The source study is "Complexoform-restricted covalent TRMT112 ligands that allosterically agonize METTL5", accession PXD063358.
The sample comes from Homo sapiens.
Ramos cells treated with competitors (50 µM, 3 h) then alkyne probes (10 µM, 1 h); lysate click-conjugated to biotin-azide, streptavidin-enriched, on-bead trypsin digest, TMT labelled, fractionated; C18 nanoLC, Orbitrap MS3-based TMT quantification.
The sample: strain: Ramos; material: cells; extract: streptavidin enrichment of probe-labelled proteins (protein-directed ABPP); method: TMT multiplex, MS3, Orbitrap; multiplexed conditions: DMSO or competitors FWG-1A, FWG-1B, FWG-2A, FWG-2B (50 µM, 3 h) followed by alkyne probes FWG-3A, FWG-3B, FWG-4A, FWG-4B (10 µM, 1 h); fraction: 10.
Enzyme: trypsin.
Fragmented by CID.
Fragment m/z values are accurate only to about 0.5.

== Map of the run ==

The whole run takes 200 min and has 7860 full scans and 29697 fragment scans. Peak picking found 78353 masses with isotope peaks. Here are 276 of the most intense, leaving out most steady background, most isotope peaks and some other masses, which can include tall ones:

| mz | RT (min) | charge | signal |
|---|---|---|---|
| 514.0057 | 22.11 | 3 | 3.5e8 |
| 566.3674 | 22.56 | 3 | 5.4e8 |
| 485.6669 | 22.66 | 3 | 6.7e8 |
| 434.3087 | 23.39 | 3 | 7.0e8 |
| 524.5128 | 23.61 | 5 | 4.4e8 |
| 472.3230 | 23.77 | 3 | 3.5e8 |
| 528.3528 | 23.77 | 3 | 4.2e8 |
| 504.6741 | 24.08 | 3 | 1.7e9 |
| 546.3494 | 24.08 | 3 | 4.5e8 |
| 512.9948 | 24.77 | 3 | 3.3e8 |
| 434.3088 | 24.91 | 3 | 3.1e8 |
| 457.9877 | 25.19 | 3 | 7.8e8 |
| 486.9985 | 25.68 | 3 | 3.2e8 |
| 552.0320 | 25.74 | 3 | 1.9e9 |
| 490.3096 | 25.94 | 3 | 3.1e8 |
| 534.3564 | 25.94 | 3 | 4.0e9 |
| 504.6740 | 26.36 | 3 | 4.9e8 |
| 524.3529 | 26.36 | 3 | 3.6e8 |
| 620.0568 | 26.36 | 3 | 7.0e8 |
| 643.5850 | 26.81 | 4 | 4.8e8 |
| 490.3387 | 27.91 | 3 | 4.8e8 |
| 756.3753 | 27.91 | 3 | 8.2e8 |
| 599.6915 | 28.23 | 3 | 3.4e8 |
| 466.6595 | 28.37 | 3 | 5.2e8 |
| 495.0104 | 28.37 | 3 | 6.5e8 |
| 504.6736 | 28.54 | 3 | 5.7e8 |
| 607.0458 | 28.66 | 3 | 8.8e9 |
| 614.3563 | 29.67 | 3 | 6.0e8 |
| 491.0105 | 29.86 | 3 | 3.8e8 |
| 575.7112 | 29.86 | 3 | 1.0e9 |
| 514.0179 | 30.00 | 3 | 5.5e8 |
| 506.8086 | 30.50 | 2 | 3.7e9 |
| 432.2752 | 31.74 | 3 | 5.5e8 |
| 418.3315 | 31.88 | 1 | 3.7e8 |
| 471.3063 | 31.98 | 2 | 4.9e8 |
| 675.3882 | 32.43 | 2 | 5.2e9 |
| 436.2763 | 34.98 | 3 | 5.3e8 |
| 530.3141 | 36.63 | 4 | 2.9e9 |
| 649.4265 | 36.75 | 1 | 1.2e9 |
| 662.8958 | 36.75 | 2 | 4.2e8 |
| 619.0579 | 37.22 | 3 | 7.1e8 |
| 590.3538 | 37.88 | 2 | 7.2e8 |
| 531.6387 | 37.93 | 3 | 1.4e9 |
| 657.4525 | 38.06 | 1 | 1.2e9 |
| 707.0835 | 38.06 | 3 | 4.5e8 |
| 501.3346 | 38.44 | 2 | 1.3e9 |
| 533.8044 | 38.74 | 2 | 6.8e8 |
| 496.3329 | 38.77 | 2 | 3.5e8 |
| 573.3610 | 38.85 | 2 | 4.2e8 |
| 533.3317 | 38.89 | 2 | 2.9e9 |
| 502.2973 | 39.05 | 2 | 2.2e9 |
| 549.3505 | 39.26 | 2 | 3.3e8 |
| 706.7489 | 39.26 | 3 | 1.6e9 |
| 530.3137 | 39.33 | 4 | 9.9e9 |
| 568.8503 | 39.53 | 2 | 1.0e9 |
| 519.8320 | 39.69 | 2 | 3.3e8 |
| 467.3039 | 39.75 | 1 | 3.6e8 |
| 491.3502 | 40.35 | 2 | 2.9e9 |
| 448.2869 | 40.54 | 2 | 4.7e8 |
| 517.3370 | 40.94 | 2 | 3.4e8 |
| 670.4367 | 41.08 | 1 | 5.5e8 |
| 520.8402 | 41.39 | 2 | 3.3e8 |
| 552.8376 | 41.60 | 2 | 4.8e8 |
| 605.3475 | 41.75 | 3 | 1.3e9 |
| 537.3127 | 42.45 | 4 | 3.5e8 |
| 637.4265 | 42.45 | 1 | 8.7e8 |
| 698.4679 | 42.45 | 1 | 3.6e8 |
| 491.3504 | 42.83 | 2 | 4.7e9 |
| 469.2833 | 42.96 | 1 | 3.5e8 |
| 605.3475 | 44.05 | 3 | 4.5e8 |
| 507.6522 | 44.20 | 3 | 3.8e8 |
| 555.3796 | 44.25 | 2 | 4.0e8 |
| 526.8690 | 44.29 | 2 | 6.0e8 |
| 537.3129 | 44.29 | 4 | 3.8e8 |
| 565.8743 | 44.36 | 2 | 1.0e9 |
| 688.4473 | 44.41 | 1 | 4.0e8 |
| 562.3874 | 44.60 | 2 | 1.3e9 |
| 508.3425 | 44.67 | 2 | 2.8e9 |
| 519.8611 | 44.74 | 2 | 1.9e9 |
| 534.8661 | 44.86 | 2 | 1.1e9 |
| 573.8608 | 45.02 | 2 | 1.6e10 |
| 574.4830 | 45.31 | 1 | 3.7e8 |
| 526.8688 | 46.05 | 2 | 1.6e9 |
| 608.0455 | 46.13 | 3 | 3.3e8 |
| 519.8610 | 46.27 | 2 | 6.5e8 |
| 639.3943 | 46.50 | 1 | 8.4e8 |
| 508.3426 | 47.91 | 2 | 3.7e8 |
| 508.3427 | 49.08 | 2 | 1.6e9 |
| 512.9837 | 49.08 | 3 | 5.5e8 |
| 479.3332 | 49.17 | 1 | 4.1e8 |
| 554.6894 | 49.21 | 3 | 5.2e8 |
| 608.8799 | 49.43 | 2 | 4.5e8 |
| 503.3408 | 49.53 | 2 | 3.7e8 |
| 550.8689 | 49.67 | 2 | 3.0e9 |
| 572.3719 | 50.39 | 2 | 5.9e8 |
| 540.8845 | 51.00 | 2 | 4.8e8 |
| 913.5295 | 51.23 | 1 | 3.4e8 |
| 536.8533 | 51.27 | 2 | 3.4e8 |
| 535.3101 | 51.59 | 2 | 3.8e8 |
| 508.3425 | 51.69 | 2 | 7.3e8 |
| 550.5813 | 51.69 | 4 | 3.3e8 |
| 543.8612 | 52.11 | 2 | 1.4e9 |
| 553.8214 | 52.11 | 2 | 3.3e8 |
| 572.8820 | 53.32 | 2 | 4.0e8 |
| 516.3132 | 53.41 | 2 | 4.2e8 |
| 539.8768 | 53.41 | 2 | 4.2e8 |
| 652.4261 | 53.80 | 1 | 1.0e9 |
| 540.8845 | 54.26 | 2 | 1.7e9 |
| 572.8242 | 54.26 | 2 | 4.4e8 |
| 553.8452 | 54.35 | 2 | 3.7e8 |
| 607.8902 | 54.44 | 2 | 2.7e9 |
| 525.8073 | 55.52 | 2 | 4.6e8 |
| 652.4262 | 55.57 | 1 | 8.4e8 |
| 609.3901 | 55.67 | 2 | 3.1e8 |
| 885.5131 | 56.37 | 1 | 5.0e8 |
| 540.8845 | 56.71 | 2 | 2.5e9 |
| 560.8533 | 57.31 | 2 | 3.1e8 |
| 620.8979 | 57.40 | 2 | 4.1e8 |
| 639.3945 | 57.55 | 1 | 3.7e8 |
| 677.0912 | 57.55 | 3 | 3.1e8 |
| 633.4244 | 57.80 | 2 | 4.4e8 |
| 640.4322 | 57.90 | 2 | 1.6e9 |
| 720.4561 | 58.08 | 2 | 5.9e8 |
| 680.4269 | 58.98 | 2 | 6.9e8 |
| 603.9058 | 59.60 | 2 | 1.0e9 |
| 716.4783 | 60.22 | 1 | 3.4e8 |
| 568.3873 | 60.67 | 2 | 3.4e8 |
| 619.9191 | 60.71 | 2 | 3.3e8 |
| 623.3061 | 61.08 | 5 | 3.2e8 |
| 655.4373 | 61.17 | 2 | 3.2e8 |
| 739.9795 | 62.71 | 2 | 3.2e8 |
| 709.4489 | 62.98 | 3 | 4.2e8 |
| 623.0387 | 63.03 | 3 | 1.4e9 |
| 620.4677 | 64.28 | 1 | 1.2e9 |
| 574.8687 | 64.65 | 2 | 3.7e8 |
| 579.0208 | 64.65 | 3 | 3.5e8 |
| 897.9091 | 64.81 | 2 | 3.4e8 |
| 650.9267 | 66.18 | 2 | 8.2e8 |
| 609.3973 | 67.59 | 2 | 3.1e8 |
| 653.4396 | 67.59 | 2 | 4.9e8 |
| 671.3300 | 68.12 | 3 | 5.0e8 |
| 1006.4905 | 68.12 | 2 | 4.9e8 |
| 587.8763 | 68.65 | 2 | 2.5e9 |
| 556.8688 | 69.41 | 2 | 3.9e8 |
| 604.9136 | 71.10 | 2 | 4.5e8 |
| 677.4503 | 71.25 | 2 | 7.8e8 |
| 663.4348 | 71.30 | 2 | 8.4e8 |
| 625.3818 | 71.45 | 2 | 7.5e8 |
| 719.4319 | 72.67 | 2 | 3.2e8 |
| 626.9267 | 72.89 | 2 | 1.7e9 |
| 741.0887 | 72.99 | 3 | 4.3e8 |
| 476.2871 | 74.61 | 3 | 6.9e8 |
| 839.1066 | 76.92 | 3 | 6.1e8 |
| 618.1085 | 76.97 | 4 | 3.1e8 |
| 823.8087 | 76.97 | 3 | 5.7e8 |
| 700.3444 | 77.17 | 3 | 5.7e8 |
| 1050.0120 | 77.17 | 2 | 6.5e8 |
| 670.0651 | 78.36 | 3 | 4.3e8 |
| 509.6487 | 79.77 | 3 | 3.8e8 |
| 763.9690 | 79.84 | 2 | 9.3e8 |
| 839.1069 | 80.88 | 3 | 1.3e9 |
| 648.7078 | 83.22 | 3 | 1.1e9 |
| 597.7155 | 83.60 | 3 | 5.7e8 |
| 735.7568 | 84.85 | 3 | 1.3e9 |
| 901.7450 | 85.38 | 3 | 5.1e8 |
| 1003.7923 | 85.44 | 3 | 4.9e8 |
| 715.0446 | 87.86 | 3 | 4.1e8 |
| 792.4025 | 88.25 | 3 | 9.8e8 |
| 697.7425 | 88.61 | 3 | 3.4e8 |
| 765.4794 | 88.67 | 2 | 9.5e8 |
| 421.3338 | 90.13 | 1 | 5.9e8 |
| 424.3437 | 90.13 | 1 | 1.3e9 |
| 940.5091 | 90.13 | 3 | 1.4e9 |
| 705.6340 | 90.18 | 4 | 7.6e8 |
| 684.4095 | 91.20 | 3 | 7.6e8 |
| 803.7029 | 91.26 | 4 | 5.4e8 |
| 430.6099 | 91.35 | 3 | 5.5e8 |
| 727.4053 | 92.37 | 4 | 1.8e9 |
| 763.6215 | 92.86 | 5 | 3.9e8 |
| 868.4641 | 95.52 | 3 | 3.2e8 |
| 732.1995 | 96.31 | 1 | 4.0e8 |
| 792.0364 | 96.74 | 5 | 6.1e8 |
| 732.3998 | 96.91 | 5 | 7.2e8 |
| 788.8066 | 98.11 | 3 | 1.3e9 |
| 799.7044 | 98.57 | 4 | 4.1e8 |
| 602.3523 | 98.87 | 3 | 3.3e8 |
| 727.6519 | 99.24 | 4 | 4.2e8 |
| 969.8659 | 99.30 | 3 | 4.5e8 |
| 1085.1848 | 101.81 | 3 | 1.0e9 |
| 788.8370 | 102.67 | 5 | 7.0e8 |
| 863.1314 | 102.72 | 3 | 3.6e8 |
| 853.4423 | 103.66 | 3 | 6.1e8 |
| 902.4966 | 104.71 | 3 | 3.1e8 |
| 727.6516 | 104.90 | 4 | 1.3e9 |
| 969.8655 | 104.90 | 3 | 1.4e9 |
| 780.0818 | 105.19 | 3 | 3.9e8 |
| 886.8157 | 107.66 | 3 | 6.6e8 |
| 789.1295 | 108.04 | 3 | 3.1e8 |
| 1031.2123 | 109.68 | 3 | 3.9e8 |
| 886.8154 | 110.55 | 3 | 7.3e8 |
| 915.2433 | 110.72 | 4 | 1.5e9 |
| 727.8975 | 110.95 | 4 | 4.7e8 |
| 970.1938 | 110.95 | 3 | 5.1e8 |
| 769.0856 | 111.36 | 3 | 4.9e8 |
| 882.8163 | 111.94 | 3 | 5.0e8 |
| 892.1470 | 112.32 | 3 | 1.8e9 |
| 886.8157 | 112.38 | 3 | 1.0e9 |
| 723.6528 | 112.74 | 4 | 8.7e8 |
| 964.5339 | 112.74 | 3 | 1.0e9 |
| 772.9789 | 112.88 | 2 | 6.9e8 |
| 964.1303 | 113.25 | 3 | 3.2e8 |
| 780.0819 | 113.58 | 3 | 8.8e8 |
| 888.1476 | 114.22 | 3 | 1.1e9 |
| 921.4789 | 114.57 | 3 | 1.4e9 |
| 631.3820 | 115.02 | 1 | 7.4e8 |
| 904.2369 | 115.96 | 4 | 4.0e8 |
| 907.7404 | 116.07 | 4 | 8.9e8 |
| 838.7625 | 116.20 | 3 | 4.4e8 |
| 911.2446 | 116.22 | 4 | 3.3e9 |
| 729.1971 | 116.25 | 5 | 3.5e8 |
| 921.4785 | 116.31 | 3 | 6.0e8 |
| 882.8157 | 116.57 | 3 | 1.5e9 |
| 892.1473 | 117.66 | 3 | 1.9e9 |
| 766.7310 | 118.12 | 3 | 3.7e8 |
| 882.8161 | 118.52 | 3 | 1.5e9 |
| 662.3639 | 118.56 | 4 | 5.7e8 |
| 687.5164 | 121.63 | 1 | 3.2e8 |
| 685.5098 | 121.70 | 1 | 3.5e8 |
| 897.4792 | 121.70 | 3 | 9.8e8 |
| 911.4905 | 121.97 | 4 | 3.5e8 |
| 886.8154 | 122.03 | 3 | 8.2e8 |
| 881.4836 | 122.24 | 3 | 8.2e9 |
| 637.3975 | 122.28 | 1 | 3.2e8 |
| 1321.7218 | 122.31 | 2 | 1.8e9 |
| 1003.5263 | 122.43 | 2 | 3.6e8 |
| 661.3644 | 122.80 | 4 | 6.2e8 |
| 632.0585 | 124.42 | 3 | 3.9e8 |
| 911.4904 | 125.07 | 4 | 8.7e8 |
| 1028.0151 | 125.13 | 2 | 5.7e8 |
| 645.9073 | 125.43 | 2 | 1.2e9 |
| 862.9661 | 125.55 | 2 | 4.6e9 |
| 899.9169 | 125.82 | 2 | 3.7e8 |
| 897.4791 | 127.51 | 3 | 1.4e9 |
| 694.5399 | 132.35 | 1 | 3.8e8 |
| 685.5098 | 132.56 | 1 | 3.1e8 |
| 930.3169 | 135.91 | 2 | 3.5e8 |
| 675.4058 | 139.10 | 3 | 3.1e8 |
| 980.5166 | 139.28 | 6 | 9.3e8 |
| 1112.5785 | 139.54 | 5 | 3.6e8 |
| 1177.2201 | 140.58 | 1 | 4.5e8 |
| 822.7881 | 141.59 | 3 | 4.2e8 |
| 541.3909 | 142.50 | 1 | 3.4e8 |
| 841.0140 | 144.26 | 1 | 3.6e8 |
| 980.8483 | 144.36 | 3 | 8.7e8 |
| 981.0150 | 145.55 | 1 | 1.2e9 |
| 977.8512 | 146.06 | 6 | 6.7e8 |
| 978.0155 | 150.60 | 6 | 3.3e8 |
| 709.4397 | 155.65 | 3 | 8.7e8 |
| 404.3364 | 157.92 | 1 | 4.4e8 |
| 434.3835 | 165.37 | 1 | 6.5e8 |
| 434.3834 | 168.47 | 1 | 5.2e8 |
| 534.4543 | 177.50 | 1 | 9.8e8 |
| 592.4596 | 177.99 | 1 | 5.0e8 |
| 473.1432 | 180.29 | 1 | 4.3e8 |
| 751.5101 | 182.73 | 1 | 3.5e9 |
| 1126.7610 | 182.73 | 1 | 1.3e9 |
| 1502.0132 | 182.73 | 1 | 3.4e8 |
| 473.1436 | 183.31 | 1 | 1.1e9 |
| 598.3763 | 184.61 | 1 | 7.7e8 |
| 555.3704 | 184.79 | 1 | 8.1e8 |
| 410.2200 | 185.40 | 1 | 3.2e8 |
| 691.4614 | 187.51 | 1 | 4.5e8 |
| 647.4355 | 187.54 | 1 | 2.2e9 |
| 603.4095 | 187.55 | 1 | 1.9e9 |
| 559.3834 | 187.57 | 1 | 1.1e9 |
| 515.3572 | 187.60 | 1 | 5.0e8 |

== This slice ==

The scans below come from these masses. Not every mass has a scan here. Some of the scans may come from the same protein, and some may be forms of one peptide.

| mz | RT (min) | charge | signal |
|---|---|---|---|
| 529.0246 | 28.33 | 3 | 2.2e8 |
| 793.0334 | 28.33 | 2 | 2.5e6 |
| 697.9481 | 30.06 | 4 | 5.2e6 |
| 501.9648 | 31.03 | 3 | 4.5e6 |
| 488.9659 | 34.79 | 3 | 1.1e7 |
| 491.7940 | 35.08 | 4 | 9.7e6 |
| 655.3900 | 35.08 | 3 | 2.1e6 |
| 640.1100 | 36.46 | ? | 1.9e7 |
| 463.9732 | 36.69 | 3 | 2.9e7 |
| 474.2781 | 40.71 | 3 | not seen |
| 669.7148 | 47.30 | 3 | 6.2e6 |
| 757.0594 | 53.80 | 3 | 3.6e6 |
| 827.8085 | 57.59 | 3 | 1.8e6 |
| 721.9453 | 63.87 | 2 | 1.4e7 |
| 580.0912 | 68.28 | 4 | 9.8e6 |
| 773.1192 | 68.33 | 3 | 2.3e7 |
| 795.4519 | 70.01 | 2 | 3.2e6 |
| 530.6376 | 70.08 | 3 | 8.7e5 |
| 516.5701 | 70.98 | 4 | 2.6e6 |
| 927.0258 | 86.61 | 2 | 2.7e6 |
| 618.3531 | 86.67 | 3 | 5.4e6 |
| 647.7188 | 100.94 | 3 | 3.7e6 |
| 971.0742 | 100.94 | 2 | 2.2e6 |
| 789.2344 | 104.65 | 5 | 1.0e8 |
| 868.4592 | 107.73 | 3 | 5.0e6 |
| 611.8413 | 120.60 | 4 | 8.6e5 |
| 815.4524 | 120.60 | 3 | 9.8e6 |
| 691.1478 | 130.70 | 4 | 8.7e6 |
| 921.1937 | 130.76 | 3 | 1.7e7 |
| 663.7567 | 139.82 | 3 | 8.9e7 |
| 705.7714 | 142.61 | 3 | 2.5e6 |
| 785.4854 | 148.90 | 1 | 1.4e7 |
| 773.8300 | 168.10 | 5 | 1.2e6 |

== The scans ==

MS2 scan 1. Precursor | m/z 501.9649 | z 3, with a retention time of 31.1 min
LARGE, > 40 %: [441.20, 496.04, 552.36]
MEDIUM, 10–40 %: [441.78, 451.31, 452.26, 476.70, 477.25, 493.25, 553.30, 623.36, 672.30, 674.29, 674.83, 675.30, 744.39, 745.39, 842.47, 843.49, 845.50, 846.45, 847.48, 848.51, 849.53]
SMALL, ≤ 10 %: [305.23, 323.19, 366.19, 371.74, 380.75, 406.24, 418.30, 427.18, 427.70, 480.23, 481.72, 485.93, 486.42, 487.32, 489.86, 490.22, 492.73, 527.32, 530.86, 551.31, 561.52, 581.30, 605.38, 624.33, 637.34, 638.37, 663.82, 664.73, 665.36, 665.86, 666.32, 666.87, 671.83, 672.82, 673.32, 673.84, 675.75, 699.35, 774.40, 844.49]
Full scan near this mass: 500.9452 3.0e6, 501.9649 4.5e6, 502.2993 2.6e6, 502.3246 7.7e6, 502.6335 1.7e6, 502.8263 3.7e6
Matched peaks:
451.31	y1 +K[TMTpro]
552.36	y2 +T
623.36	y3 +A
380.75	y4²⁺ +H
418.30	b1 +[TMTpro]-L
581.30	b2 +Y
744.39	b3 +Y
441.20	b4²⁺ +H
476.70	b5²⁺ +A
527.32	b6²⁺ +T
605.38	y3-H2O
496.04	parent-H2O³⁺
624.33	y3+i
745.39	b3+i
Top candidate: [TMTpro]-LYYHATK[TMTpro]
Est. probability: 0.98
Not ruled out: none close
From: Serine/threonine-protein kinase TBK1 (TBK1, Q9UHD2)

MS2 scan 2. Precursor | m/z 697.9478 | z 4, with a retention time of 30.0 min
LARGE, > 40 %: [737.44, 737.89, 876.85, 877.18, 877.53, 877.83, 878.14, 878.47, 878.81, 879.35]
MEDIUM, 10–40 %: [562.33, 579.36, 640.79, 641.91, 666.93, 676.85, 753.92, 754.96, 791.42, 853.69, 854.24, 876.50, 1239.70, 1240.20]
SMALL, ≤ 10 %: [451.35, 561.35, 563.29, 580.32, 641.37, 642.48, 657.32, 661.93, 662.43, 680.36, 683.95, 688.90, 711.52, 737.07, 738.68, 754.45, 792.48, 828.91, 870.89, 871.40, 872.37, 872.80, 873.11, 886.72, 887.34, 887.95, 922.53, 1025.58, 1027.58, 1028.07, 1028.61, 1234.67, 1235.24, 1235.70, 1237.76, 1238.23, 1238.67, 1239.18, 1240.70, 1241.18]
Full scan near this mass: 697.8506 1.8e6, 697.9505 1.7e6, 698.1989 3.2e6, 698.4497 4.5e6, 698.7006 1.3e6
Matched peaks:
451.35	y1 +K[TMTpro]
579.36	y2 +Q
791.42	y4 +PD
640.79	y6²⁺ +GK[TMTpro]
753.92	y8²⁺ +PE
641.91	b3²⁺ +[TMTpro]-IK[TMTpro]K[TMTpro]
666.93	b7³⁺
737.44	b9³⁺ +PD
561.35	y2-H2O
562.33	y2-NH3
563.29	y2-NH3+i
580.32	y2+i
792.48	y4+i
Top candidate: [TMTpro]-IK[TMTpro]K[TMTpro]PEGK[TMTpro]PDQK[TMTpro]
Est. probability: 0.98
Not ruled out: none close
From: Matrin-3 (MATR3, P43243)

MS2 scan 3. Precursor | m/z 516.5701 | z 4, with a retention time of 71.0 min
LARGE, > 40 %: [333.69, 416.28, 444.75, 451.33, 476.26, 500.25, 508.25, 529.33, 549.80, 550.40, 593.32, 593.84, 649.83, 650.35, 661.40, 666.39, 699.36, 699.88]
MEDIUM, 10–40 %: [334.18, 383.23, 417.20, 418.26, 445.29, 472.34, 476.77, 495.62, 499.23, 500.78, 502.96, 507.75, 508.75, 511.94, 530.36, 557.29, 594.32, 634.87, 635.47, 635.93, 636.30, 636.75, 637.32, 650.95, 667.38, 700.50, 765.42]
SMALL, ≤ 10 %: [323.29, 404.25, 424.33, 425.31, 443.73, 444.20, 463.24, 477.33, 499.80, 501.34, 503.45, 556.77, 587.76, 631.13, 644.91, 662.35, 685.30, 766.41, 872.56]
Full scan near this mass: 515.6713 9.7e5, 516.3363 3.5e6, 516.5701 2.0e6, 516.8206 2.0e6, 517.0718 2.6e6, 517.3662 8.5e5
Matched peaks:
416.28	y3 +IQR
529.33	y4 +L
666.39	y5 +H
765.42	y6 +V
383.23	y6²⁺
557.29	y9²⁺ +AYL
404.25	b1 +[TMTpro]-V
476.26	b3²⁺ +K[TMTpro]D
593.32	b5²⁺ +AY
649.83	b6²⁺ +L
699.36	b7²⁺ +V
587.76	b10³⁺ +HLI
417.20	y3+i
530.36	y4+i
667.38	y5+i
766.41	y6+i
Top candidate: [TMTpro]-VK[TMTpro]DAYLVHLIQR
Est. probability: 0.99
Not ruled out: none close
From: Probable ATP-dependent RNA helicase DDX49 (DDX49, Q9Y6V7)

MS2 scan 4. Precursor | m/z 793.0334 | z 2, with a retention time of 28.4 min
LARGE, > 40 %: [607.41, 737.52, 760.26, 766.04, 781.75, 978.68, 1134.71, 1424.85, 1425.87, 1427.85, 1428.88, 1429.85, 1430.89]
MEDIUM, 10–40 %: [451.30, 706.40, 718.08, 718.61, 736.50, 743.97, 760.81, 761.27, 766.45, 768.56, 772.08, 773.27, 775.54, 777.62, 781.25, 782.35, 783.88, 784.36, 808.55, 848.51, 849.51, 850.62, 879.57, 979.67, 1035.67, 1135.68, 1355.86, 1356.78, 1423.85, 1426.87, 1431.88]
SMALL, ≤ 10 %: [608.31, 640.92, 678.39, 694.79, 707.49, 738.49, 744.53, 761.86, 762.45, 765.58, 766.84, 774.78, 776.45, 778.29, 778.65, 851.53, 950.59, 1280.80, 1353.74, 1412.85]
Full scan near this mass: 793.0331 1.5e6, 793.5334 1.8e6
Matched peaks:
451.30	y1 +K[TMTpro]
607.41	y3 +GV
706.40	y4 +V
777.62	y5 +A
848.51	y6 +A
737.52	b1 +[TMTpro]-K[TMTpro]
808.55	b2 +A
879.57	b3 +A
978.68	b4 +V
1035.67	b5 +G
1134.71	b6 +V
950.59	a4
783.88	parent-H2O²⁺
608.31	y3+i
707.49	y4+i
738.49	b1+i
849.51	y6+i
979.67	b4+i
1135.68	b6+i
Top candidate: [TMTpro]-K[TMTpro]AAVGVK[TMTpro]
Est. probability: 0.99
Not ruled out: none close
From: Large ribosomal subunit protein uL4 (RPL4, P36578)

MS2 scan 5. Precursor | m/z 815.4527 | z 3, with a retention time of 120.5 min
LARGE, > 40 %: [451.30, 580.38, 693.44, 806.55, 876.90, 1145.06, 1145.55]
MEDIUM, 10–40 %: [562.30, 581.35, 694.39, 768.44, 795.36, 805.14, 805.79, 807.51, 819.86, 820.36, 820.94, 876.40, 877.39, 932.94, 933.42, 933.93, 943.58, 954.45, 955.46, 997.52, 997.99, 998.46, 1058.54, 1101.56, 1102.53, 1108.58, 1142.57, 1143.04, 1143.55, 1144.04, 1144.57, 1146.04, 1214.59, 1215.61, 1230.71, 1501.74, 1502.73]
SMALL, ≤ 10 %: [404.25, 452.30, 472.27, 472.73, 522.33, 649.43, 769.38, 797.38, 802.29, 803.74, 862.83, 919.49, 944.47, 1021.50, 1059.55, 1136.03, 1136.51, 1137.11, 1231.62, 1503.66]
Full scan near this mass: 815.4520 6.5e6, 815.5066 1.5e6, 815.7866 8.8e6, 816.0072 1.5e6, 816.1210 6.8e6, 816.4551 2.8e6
Matched peaks:
451.30	y1 +K[TMTpro]
580.38	y2 +E
693.44	y3 +I
806.55	y4 +L
943.58	y5 +H
472.27	y5²⁺
1058.54	y6 +D
1230.71	y8 +TA
1021.50	y14²⁺
404.25	b1 +[TMTpro]-V
768.44	b4 +NSY
954.45	b5 +W
1101.56	b6 +F
1214.59	b7 +I
1501.74	b10 +TAD
820.36	b11²⁺ +H
876.90	b12²⁺ +L
933.42	b13²⁺ +I
997.99	b14²⁺ +E
562.30	y2-H2O
649.43	b8-H2O²⁺
452.30	y1+i
581.35	y2+i
694.39	y3+i
769.38	b4+i
807.51	y4+i
944.47	y5+i
955.46	b5+i
1059.55	y6+i
1102.53	b6+i
1215.61	b7+i
1231.62	y8+i
Top candidate: [TMTpro]-VNSYWFITADHLIEK[TMTpro]
Est. probability: 0.99
Not ruled out: none close
From: Adenosine 5'-monophosphoramidase HINT3 (HINT3, Q9NQE9)

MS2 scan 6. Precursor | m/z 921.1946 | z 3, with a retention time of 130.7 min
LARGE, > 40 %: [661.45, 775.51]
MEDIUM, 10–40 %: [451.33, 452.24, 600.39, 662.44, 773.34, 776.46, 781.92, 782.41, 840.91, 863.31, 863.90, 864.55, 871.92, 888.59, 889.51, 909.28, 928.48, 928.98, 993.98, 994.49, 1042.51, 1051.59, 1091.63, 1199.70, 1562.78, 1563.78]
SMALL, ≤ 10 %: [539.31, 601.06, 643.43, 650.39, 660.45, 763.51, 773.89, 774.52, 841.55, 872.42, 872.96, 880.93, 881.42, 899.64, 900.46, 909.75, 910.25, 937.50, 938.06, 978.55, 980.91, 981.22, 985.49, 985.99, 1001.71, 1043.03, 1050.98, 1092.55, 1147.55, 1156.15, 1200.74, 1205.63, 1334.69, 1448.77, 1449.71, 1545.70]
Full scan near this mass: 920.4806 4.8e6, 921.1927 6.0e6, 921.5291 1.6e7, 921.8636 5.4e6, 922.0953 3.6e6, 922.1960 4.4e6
Matched peaks:
451.33	y1 +K[TMTpro]
661.45	y3 +PI
775.51	y4 +N
888.59	y5 +L
1001.71	y6 +L
1199.70	y8 +PT
600.39	y8²⁺
452.24	b1 +[TMTpro]-F
650.39	b3 +PT
763.51	b4 +L
978.55	b6 +TN
1091.63	b7 +I
1205.63	b8 +N
1334.69	b9 +E
1448.77	b10 +N
1562.78	b11 +N
781.92	b11²⁺
880.93	b13²⁺ +PT
937.50	b14²⁺ +L
993.98	b15²⁺ +L
1050.98	b16²⁺ +N
643.43	y3-H2O
871.92	b13-H2O²⁺
928.48	b14-H2O²⁺
985.49	b15-H2O²⁺ or b15-NH3²⁺
1042.51	b16-H2O²⁺ or b16-NH3²⁺
662.44	y3+i
776.46	y4+i
889.51	y5+i
1092.55	b7+i
1200.74	y8+i
1449.71	b10+i
1563.78	b11+i
Top candidate: [TMTpro]-FPTLTNINENNPTLLNPIK[TMTpro]
Est. probability: 0.99
Not ruled out: none close
From: NADH-ubiquinone oxidoreductase chain 5 (MT-ND5, P03915)

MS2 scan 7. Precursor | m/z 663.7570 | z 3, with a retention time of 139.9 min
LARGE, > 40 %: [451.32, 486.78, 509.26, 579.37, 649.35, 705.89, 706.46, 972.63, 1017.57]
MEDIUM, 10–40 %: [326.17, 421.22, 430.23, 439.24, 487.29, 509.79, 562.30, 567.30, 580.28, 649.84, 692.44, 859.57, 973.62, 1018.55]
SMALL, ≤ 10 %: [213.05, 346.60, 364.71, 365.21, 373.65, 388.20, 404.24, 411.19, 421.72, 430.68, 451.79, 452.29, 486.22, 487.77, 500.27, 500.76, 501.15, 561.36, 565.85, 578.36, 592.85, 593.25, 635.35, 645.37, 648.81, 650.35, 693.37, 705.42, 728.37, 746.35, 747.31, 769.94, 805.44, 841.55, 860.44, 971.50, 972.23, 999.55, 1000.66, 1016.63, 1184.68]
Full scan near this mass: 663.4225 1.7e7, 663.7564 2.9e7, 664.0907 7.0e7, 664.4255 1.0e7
Matched peaks:
451.32	y1 +K[TMTpro]
579.37	y2 +Q
692.44	y3 +I
805.44	y4 +L
1017.57	y6 +PD
509.26	y6²⁺
565.85	y7²⁺ +L
404.24	b1 +[TMTpro]-V
645.37	b4 +LGA
746.35	b5 +T
859.57	b6 +L
430.23	b6²⁺
972.63	b7 +L
486.78	b7²⁺
1184.68	b9 +PD
592.85	b9²⁺
649.35	b10²⁺ +L
705.89	b11²⁺ +I
769.94	b12²⁺ +Q
561.36	y2-H2O
562.30	y2-NH3
841.55	b6-H2O
421.22	b6-H2O²⁺
580.28	y2+i
693.37	y3+i
747.31	b5+i
860.44	b6+i
973.62	b7+i
1018.55	y6+i
Top candidate: [TMTpro]-VLGATLLPDLIQK[TMTpro]
Est. probability: 0.99
Not ruled out: none close
From: Puromycin-sensitive aminopeptidase (NPEPPS, P55786)

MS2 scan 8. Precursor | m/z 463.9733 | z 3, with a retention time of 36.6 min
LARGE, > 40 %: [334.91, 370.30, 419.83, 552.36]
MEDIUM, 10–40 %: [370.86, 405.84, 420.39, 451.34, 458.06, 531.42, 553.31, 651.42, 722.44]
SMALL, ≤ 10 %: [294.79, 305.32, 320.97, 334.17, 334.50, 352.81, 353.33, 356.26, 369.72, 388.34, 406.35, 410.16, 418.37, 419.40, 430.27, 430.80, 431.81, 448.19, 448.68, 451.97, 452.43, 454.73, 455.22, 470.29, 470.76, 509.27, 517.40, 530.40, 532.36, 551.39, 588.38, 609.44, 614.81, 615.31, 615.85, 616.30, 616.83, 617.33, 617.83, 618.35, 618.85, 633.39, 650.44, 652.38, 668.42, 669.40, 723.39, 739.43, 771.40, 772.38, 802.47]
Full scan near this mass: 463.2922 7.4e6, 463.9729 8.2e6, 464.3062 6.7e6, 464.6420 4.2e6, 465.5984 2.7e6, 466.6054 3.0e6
Matched peaks:
451.34	y1 +K[TMTpro]
552.36	y2 +T
651.42	y3 +V
722.44	y4 +A
430.27	y5²⁺ +H
418.37	b1 +[TMTpro]-I
531.42	b2 +I
668.42	b3 +H
334.91	b3²⁺
739.43	b4 +A
370.30	b4²⁺
419.83	b5²⁺ +V
470.29	b6²⁺ +T
633.39	y3-H2O
458.06	parent-H2O³⁺
532.36	b2+i
553.31	y2+i
652.38	y3+i
669.40	b3+i
723.39	y4+i
Top candidate: [TMTpro]-IIHAVTK[TMTpro]
Est. probability: 0.99
Not ruled out: none close
From: Serine-protein kinase ATM (ATM, Q13315)

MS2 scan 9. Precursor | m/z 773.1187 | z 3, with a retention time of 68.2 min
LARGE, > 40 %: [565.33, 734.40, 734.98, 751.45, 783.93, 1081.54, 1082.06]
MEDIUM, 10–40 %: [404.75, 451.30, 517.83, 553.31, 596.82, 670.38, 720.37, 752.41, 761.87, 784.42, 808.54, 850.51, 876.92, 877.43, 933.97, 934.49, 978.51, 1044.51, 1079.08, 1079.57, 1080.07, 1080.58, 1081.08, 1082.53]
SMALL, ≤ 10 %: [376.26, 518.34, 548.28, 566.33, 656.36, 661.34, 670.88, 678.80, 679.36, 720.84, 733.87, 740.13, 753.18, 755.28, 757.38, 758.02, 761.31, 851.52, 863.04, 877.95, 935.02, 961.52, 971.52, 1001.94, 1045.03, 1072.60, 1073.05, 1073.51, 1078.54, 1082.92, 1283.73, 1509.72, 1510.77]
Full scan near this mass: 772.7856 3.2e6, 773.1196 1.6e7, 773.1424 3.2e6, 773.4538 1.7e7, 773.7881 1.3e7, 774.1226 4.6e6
Matched peaks:
451.30	y1 +K[TMTpro]
565.33	y2 +N
751.45	y3 +W
850.51	y4 +V
978.51	y5 +Q
1283.73	y8 +ASF
1509.72	y10 +PE
755.28	y10²⁺
971.52	y11²⁺ +K[TMTpro]
376.26	b1 +[TMTpro]-A
808.54	b2 +K[TMTpro]
404.75	b2²⁺
517.83	b4²⁺ +PE
553.31	b5²⁺ +A
596.82	b6²⁺ +S
670.38	b7²⁺ +F
734.40	b8²⁺ +Q
783.93	b9²⁺ +V
876.92	b10²⁺ +W
934.49	b11²⁺ +N
548.28	y2-NH3
961.52	y5-NH3
661.34	b7-H2O²⁺
566.33	y2+i
752.41	y3+i
851.52	y4+i
1510.77	y10+i
Top candidate: [TMTpro]-AK[TMTpro]PEASFQVWNK[TMTpro]
Est. probability: 0.99
Not ruled out: none close
From: Beta-galactoside alpha-2,6-sialyltransferase 1 (ST6GAL1, P15907)

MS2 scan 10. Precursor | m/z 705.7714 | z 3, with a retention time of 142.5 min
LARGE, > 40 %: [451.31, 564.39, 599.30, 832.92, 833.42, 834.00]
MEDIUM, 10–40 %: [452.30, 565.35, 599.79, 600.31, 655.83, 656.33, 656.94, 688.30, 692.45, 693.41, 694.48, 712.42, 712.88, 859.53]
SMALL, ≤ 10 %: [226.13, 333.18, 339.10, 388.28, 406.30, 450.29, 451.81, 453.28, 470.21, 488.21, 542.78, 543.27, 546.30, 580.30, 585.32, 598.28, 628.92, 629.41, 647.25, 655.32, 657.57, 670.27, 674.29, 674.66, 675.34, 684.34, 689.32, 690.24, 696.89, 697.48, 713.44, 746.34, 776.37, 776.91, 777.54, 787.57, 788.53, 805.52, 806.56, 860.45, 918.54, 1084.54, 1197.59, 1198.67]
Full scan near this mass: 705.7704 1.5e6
Matched peaks:
451.31	y1 +K[TMTpro]
226.13	y1²⁺
564.39	y2 +L
692.45	y3 +Q
805.52	y4 +L
918.54	y5 +L
580.30	y7²⁺ +QI
628.92	y8²⁺ +P
406.30	b1 +[TMTpro]-T
746.34	b4 +PEN
859.53	b5 +L
1084.54	b7 +PQ
542.78	b7²⁺
1197.59	b8 +I
599.30	b8²⁺
656.33	b9²⁺ +L
712.88	b10²⁺ +L
776.91	b11²⁺ +Q
833.42	b12²⁺ +L
787.57	y4-H2O
788.53	y4-NH3
565.35	y2+i
693.41	y3+i
806.56	y4+i
860.45	b5+i
Top candidate: [TMTpro]-TPENLPQILLQLK[TMTpro]
Est. probability: 0.99
Not ruled out: none close
From: Matrin-3 (MATR3, P43243)

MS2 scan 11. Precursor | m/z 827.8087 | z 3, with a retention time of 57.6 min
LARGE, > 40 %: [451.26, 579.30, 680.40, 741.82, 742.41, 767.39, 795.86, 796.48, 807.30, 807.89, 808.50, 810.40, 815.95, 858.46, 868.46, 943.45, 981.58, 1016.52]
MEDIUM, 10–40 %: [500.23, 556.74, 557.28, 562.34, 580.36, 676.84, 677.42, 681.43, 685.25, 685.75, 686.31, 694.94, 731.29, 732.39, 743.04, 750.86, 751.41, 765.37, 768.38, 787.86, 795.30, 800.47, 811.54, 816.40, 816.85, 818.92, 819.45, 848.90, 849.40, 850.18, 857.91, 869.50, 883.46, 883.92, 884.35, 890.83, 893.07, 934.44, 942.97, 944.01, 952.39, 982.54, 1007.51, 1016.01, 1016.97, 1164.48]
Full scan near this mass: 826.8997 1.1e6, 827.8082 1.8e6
Matched peaks:
451.26	y1 +K[TMTpro]
579.30	y2 +Q
680.40	y3 +T
767.39	y4 +S
868.46	y5 +T
981.58	y6 +I
500.23	b6²⁺
556.74	b7²⁺ +I
750.86	b11²⁺
807.89	b12²⁺ +I
858.46	b13²⁺ +T
1016.52	b16²⁺ +STQ
562.34	y2-NH3
848.90	b13-H2O²⁺
942.97	b15-H2O²⁺
685.25	y10²⁺ or b10-H2O²⁺
741.82	y11²⁺ or b11-H2O²⁺
580.36	y2+i
681.43	y3+i
768.38	y4+i
869.50	y5+i
982.54	y6+i
Top candidate: [TMTpro]-TISQHQISTSIITSTQK[TMTpro]
Est. probability: 0.99
Not ruled out: none close
From: NADH-ubiquinone oxidoreductase chain 5 (MT-ND5, P03915)

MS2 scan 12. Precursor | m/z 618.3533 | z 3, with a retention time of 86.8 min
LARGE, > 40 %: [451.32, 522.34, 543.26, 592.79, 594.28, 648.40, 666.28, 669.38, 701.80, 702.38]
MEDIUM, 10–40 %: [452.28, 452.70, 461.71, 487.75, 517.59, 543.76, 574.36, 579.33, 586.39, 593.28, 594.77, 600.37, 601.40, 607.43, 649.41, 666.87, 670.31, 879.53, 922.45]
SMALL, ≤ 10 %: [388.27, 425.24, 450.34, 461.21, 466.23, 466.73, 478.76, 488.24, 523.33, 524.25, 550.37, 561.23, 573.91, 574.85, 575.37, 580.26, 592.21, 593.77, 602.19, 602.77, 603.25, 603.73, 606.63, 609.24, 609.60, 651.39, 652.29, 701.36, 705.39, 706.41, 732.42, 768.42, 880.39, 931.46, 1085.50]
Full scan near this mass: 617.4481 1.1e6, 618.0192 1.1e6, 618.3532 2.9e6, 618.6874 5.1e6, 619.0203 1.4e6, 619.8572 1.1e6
Matched peaks:
451.32	y1 +K[TMTpro]
522.34	y2 +A
669.38	y3 +F
768.42	y4 +V
931.46	y5 +Y
466.23	y5²⁺
922.45	b6
461.71	b6²⁺
1085.50	b7 +Y
543.26	b7²⁺
592.79	b8²⁺ +V
666.28	b9²⁺ +F
701.80	b10²⁺ +A
651.39	y3-H2O
652.29	y3-NH3
705.39	b4-NH3
452.70	b6-H2O²⁺
452.28	y1+i
523.33	y2+i
670.31	y3+i
Top candidate: [TMTpro]-MATNTVYVFAK[TMTpro]
Est. probability: 0.99
Not ruled out: none close
From: DNA-directed RNA polymerase II subunit RPB2 (POLR2B, P30876)

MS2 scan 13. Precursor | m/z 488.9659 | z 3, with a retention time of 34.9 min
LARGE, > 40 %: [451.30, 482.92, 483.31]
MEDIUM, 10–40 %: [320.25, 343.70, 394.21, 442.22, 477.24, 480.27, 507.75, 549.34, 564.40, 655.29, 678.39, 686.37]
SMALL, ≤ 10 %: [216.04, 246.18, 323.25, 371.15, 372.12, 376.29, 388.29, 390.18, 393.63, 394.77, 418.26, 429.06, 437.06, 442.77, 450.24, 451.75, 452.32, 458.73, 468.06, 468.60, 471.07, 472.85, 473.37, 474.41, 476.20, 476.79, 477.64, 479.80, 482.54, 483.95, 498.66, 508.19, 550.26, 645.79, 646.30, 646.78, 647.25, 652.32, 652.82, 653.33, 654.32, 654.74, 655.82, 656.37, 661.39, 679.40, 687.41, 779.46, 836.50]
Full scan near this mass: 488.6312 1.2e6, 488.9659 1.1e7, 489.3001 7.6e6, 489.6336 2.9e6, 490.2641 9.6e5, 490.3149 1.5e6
Matched peaks:
451.30	y1 +K[TMTpro]
564.40	y2 +L
678.39	y3 +N
779.46	y4 +T
458.73	y5²⁺ +H
549.34	b2 +[TMTpro]-MI
686.37	b3 +H
343.70	b3²⁺
394.21	b4²⁺ +T
507.75	b6²⁺ +NL
661.39	y3-NH3
442.22	b5-H2O²⁺
482.92	parent-H2O³⁺
550.26	b2+i
679.40	y3+i
687.41	b3+i
Top candidate: [TMTpro]-MIHTNLK[TMTpro]
Est. probability: 0.95
Not ruled out: none close
From: Beta-galactoside alpha-2,6-sialyltransferase 1 (ST6GAL1, P15907)

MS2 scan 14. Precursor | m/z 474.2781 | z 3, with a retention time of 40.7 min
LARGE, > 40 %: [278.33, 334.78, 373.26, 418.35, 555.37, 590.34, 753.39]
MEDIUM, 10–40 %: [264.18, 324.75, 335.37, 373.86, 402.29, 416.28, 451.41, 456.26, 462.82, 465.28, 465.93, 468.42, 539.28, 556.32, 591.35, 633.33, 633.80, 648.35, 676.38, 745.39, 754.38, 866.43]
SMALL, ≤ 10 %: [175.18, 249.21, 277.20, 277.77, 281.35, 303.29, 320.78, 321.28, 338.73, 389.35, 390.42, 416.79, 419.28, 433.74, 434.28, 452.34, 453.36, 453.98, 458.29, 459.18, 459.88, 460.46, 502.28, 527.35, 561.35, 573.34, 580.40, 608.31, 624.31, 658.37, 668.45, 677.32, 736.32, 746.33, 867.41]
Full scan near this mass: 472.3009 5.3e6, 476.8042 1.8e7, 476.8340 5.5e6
Matched peaks:
175.18	y1 +R
389.35	y3 +LT
590.34	y5 +NS
753.39	y6 +Y
866.43	y7 +L
433.74	y7²⁺
502.28	y8²⁺ +H
418.35	b1 +[TMTpro]-L
555.37	b2 +H
278.33	b2²⁺
668.45	b3 +L
334.78	b3²⁺
416.28	b4²⁺ +Y
458.29	y4-H2O
527.35	a2
468.42	parent-H2O³⁺
419.28	b1+i
556.32	b2+i
591.35	y5+i
754.38	y6+i
867.41	y7+i
Top candidate: [TMTpro]-LHLYNSLTR
Est. probability: 0.99
Not ruled out: none close
From: Cysteine--tRNA ligase, cytoplasmic (CARS1, P49589)

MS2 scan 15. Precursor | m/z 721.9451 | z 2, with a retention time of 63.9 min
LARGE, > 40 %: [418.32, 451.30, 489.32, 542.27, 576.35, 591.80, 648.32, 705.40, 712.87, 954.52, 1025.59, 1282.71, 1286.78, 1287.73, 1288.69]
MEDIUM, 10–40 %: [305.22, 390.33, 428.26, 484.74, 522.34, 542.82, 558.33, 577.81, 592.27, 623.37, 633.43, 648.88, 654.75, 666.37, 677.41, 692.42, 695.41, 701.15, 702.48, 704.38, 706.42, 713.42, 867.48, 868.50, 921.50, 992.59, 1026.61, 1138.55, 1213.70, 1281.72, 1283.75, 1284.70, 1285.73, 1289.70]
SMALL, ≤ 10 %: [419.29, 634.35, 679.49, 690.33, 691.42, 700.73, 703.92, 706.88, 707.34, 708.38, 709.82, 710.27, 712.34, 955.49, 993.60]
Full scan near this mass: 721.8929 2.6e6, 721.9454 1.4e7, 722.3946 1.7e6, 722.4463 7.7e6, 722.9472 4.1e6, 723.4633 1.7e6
Matched peaks:
451.30	y1 +K[TMTpro]
522.34	y2 +A
623.37	y3 +T
867.48	y5 +FP
954.52	y6 +S
1025.59	y7 +A
418.32	b1 +[TMTpro]-I
489.32	b2 +A
576.35	b3 +S
921.50	b6 +FPT
992.59	b7 +A
702.48	y4-H2O
558.33	b3-H2O
705.40	b4-H2O
390.33	a1
712.87	parent-H2O²⁺
419.29	b1+i
706.42	b4-H2O+i
868.50	y5+i
955.49	y6+i
993.60	b7+i
1026.61	y7+i
Top candidate: [TMTpro]-IASFPTAK[TMTpro]
Est. probability: 0.98
Not ruled out: none close
From: G-rich sequence factor 1 (GRSF1, Q12849)

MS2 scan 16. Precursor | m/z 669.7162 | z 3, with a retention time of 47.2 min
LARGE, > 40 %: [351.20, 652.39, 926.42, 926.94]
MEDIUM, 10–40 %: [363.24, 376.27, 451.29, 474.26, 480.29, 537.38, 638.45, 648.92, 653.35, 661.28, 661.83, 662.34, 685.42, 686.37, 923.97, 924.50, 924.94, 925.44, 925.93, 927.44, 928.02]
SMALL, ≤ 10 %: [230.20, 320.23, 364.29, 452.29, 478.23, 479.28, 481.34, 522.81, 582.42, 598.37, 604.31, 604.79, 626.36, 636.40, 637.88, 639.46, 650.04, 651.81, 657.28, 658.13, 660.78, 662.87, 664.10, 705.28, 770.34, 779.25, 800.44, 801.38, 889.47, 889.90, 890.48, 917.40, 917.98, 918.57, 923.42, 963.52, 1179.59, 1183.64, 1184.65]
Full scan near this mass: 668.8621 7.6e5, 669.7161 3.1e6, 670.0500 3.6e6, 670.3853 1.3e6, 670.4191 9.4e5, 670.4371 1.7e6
Matched peaks:
451.29	y1 +K[TMTpro]
598.37	y2 +F
685.42	y3 +S
800.44	y4 +D
963.52	y5 +Y
522.81	b4²⁺
604.31	b5²⁺ +Y
661.83	b6²⁺ +D
452.29	y1+i
686.37	y3+i
Top candidate: [TMTpro]-K[TMTpro]GSYYDSFK[TMTpro]
Est. probability: 0.98
Not ruled out: none close
From: Beta-galactoside alpha-2,6-sialyltransferase 1 (ST6GAL1, P15907)

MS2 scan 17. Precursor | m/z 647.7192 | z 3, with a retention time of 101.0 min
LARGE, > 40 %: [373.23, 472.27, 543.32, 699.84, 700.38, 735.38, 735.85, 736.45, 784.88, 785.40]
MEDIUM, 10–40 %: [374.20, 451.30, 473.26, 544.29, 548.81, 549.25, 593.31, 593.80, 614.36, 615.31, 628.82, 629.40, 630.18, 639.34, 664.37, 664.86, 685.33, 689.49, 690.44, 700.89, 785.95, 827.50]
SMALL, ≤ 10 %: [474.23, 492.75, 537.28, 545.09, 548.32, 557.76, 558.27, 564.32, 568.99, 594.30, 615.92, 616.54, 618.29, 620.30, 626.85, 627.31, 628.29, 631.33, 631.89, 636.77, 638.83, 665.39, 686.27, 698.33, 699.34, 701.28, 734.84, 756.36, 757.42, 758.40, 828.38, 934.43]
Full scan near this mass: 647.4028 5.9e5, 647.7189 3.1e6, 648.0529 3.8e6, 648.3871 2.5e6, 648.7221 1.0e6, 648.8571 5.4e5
Matched peaks:
373.23	y3 +PTR
472.27	y4 +V
543.32	y5 +A
614.36	y6 +A
685.33	y7 +A
756.36	y8 +A
827.50	y9 +A
626.85	y13²⁺
689.49	b4
593.31	b9²⁺
628.82	b10²⁺ +A
664.86	b11²⁺ +A
700.38	b12²⁺ +A
735.85	b13²⁺ +A
785.40	b14²⁺ +V
548.81	b8-H2O²⁺
548.32	a3
374.20	y3+i
473.26	y4+i
544.29	y5+i
686.27	y7+i
690.44	b4+i
828.38	y9+i
Top candidate: [TMTpro]-ASLLPQSLAAAAAVPTR
Est. probability: 0.99
Not ruled out: none close
From: G-rich sequence factor 1 (GRSF1, Q12849)

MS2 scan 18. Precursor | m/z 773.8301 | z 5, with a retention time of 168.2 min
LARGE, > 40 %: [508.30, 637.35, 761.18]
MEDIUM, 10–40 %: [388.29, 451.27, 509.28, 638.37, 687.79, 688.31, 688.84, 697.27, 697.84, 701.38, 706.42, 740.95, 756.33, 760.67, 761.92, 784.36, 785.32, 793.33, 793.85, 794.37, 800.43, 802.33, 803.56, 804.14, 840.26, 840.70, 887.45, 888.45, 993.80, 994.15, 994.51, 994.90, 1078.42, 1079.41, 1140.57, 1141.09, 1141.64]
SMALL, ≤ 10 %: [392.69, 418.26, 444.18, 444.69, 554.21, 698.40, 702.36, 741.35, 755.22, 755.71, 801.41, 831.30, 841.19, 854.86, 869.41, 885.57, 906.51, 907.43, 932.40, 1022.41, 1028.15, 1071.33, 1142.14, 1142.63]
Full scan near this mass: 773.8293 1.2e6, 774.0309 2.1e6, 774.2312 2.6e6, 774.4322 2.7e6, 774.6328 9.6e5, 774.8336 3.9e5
Matched peaks:
451.27	y1 +K[TMTpro]
508.30	y2 +G
637.35	y3 +E
784.36	y4 +F
392.69	y4²⁺
802.33	y15³⁺
993.80	y20³⁺
418.26	b1 +[TMTpro]-L
701.38	b4 +PAD
800.43	b5 +V
887.45	b6 +S
1141.09	b15²⁺
869.41	b6-H2O
509.28	y2+i
638.37	y3+i
702.36	b4+i
785.32	y4+i
801.41	b5+i
888.45	b6+i
Top candidate: [TMTpro]-LPADVSPINYSLC[Carbamidomethyl]LK[TMTpro]PDLLDFTFEGK[TMTpro]
Est. probability: 0.99
Not ruled out: none close
From: Puromycin-sensitive aminopeptidase (NPEPPS, P55786)

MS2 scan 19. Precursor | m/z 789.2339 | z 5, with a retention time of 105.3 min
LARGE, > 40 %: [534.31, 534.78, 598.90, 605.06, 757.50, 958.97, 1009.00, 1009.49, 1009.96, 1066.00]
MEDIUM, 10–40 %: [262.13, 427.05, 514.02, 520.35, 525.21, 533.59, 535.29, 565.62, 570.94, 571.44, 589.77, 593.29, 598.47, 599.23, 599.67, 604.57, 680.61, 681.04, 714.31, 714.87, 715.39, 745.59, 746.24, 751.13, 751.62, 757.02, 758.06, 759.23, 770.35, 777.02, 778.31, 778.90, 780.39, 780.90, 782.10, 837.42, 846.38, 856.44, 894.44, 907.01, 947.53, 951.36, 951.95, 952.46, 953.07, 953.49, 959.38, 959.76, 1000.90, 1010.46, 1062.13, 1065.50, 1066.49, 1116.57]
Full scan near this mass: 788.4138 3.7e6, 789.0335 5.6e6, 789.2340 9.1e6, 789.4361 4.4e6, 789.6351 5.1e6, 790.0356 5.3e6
Matched peaks: -
Top candidate: unidentified

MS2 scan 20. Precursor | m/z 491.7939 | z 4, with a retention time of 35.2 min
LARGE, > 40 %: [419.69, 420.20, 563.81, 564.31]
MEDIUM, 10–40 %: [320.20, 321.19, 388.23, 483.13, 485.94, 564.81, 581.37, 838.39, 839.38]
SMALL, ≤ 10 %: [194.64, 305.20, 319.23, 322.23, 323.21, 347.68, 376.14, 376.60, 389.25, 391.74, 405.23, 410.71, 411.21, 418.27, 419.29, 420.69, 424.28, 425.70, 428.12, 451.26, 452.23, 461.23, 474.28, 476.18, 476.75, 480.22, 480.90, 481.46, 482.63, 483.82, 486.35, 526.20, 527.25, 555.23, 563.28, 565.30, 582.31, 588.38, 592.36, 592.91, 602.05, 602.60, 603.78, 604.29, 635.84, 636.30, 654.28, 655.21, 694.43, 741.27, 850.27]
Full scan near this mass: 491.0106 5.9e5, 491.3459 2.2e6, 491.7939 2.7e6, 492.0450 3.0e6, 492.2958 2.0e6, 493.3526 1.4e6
Matched peaks:
411.21	y3 +VHR
526.20	y4 +D
654.28	y5 +Q
741.27	y6 +S
838.39	y7 +P
419.69	y7²⁺
635.84	y8²⁺ +K[TMTpro]
418.27	b1 +[TMTpro]-L
581.37	b2 +Y
694.43	b3 +L
563.81	b4²⁺ +K[TMTpro]
563.28	b2-H2O
527.25	y4+i
582.31	b2+i
655.21	y5+i
839.38	y7+i
Top candidate: [TMTpro]-LYLK[TMTpro]PSQDVHR
Est. probability: 0.99
Not ruled out: none close
From: Serine-protein kinase ATM (ATM, Q13315)

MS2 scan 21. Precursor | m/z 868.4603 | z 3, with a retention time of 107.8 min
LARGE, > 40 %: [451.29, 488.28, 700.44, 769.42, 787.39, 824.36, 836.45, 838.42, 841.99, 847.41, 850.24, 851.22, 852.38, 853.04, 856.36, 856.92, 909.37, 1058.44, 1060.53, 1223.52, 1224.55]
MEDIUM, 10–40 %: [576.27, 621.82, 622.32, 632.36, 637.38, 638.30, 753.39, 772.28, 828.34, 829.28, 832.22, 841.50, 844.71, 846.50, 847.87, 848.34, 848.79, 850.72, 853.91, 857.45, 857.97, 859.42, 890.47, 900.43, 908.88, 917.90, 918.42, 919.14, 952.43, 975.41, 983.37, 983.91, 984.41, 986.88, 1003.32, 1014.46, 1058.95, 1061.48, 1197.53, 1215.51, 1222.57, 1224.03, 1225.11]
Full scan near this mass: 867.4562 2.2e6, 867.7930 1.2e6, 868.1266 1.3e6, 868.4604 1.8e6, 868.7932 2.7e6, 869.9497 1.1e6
Matched peaks:
488.28	y4
700.44	y6 +PD
787.39	y7 +S
900.43	y8 +L
1060.53	y9 +C[Carbamidomethyl]
1197.53	y10 +H
1014.46	y18²⁺
576.27	b3 +[TMTpro]-SLA
890.47	b6 +SLN
772.28	b12²⁺
852.38	b13²⁺ +C[Carbamidomethyl]
908.88	b14²⁺ +L
952.43	b15²⁺ +S
1058.44	b17²⁺ +PD
1061.48	y9+i
Top candidate: [TMTpro]-SLASLNLSGC[Carbamidomethyl]VHC[Carbamidomethyl]LSPDSLLR
Est. probability: 0.99
Not ruled out: none close
From: F-box/LRR-repeat protein 18 (FBXL18, Q96ME1)

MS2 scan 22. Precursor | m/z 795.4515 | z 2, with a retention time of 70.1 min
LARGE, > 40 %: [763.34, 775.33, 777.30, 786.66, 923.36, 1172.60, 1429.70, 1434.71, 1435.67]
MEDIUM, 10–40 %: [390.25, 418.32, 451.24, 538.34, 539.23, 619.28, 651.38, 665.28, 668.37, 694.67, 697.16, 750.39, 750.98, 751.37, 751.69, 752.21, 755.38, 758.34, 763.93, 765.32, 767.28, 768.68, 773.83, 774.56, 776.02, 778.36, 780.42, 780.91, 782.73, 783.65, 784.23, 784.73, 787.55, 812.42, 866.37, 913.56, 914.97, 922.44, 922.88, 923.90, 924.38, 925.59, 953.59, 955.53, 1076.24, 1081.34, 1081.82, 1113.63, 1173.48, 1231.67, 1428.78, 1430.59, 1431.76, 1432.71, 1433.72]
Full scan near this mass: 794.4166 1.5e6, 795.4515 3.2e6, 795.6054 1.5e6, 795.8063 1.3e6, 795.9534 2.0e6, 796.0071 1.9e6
Matched peaks:
668.37	y6
755.38	y7 +S
812.42	y8 +G
925.59	y9 +I
1172.60	y11 +SC[Carbamidomethyl]
418.32	b1 +[TMTpro]-L
665.28	b3 +SC[Carbamidomethyl]
922.44	b6 +IGS
1231.67	b9 +PIV
651.38	y6-NH3
390.25	a1
750.39	a4
786.66	parent-H2O²⁺
1173.48	y11+i
Top candidate: [TMTpro]-LSC[Carbamidomethyl]IGSPIVSPR
Est. probability: 0.99
Not ruled out: none close
From: F-box only protein 5 (FBXO5, Q9UKT4)

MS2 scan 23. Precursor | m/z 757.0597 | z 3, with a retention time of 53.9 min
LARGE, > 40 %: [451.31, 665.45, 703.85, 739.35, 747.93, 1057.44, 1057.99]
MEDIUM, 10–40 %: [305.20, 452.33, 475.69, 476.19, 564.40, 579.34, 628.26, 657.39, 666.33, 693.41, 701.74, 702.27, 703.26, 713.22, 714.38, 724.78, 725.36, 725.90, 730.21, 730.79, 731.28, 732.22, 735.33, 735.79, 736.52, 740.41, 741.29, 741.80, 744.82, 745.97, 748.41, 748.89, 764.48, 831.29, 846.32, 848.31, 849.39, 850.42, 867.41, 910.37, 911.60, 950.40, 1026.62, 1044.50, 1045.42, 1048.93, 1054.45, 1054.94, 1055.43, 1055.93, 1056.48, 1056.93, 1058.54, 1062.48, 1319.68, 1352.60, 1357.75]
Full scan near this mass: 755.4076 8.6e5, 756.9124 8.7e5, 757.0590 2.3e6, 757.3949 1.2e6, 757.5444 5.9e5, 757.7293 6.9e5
Matched peaks:
451.31	y1 +K[TMTpro]
579.34	y2 +Q
739.35	y3 +C[Carbamidomethyl]
867.41	y4 +Q
1319.68	y8
950.40	b5
475.69	b5²⁺
628.26	b8²⁺ +FSA
702.27	b9²⁺ +F
846.32	b11²⁺ +QC[Carbamidomethyl]
910.37	b12²⁺ +Q
452.33	y1+i
740.41	y3+i
Top candidate: [TMTpro]-YRPNDFSAFQC[Carbamidomethyl]QK[TMTpro]
Est. probability: 0.99
Not ruled out: none close
From: Serine-protein kinase ATM (ATM, Q13315)

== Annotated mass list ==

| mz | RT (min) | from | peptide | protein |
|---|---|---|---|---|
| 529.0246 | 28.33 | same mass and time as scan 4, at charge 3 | [TMTpro]-K[TMTpro]AAVGVK[TMTpro] | RPL4 |
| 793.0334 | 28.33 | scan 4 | [TMTpro]-K[TMTpro]AAVGVK[TMTpro] | RPL4 |
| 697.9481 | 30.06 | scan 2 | [TMTpro]-IK[TMTpro]K[TMTpro]PEGK[TMTpro]PDQK[TMTpro] | MATR3 |
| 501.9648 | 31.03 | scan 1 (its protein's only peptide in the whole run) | [TMTpro]-LYYHATK[TMTpro] | TBK1 (rests on one peptide) |
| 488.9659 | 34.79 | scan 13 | [TMTpro]-MIHTNLK[TMTpro] | ST6GAL1 |
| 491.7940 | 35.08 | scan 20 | [TMTpro]-LYLK[TMTpro]PSQDVHR | ATM |
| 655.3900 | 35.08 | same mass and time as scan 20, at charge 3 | [TMTpro]-LYLK[TMTpro]PSQDVHR | ATM |
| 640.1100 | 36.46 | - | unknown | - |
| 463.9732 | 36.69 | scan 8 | [TMTpro]-IIHAVTK[TMTpro] | ATM |
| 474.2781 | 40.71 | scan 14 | [TMTpro]-LHLYNSLTR | CARS1 |
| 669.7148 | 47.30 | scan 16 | [TMTpro]-K[TMTpro]GSYYDSFK[TMTpro] | ST6GAL1 |
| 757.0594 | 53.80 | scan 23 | [TMTpro]-YRPNDFSAFQC[Carbamidomethyl]QK[TMTpro] | ATM |
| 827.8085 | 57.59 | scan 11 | [TMTpro]-TISQHQISTSIITSTQK[TMTpro] | MT-ND5 |
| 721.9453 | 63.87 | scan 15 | [TMTpro]-IASFPTAK[TMTpro] | GRSF1 |
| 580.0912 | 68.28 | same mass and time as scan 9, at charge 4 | [TMTpro]-AK[TMTpro]PEASFQVWNK[TMTpro] | ST6GAL1 |
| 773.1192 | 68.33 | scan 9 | [TMTpro]-AK[TMTpro]PEASFQVWNK[TMTpro] | ST6GAL1 |
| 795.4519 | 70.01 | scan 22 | [TMTpro]-LSC[Carbamidomethyl]IGSPIVSPR | FBXO5 |
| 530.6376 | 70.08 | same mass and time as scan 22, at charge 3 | [TMTpro]-LSC[Carbamidomethyl]IGSPIVSPR | FBXO5 |
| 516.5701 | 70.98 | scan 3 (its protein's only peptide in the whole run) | [TMTpro]-VK[TMTpro]DAYLVHLIQR | DDX49 (rests on one peptide) |
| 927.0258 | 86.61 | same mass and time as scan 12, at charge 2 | [TMTpro]-MATNTVYVFAK[TMTpro] | POLR2B |
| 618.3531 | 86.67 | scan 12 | [TMTpro]-MATNTVYVFAK[TMTpro] | POLR2B |
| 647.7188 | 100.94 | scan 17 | [TMTpro]-ASLLPQSLAAAAAVPTR | GRSF1 |
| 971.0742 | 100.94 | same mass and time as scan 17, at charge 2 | [TMTpro]-ASLLPQSLAAAAAVPTR | GRSF1 |
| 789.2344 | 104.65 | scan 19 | unknown | - |
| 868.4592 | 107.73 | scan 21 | [TMTpro]-SLASLNLSGC[Carbamidomethyl]VHC[Carbamidomethyl]LSPDSLLR | FBXL18 |
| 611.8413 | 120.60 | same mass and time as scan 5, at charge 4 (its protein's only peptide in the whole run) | [TMTpro]-VNSYWFITADHLIEK[TMTpro] | HINT3 (rests on one peptide) |
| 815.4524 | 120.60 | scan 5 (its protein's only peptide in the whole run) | [TMTpro]-VNSYWFITADHLIEK[TMTpro] | HINT3 (rests on one peptide) |
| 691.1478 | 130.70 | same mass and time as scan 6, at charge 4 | [TMTpro]-FPTLTNINENNPTLLNPIK[TMTpro] | MT-ND5 |
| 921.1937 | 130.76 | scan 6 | [TMTpro]-FPTLTNINENNPTLLNPIK[TMTpro] | MT-ND5 |
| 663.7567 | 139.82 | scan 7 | [TMTpro]-VLGATLLPDLIQK[TMTpro] | NPEPPS |
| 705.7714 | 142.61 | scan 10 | [TMTpro]-TPENLPQILLQLK[TMTpro] | MATR3 |
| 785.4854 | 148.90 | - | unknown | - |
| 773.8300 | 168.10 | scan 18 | [TMTpro]-LPADVSPINYSLC[Carbamidomethyl]LK[TMTpro]PDLLDFTFEGK[TMTpro] | NPEPPS |

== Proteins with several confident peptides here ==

- Scans 2 and 10: 2 peptides of Matrin-3 (MATR3, P43243). These scans cover residues 134-146 and 477-487 of its 847 residues.
- Scans 6 and 11: 2 peptides of NADH-ubiquinone oxidoreductase chain 5 (MT-ND5, P03915). These scans cover residues 437-455 and 565-581 of its 603 residues.
- Scans 7 and 18: 2 peptides of Puromycin-sensitive aminopeptidase (NPEPPS, P55786). These scans cover residues 54-79 and 782-794 of its 919 residues.
- Scans 8, 20 and 23: 3 peptides of Serine-protein kinase ATM (ATM, Q13315). These scans cover residues 174-184, 190-196 and 2791-2803 of its 3056 residues.
- Scans 9, 13 and 16: 3 peptides of Beta-galactoside alpha-2,6-sialyltransferase 1 (ST6GAL1, P15907). These scans cover residues 1-7, 31-39 and 87-98 of its 406 residues.
- Scans 15 and 17: 2 peptides of G-rich sequence factor 1 (GRSF1, Q12849). These scans cover residues 99-115 and 341-348 of its 480 residues.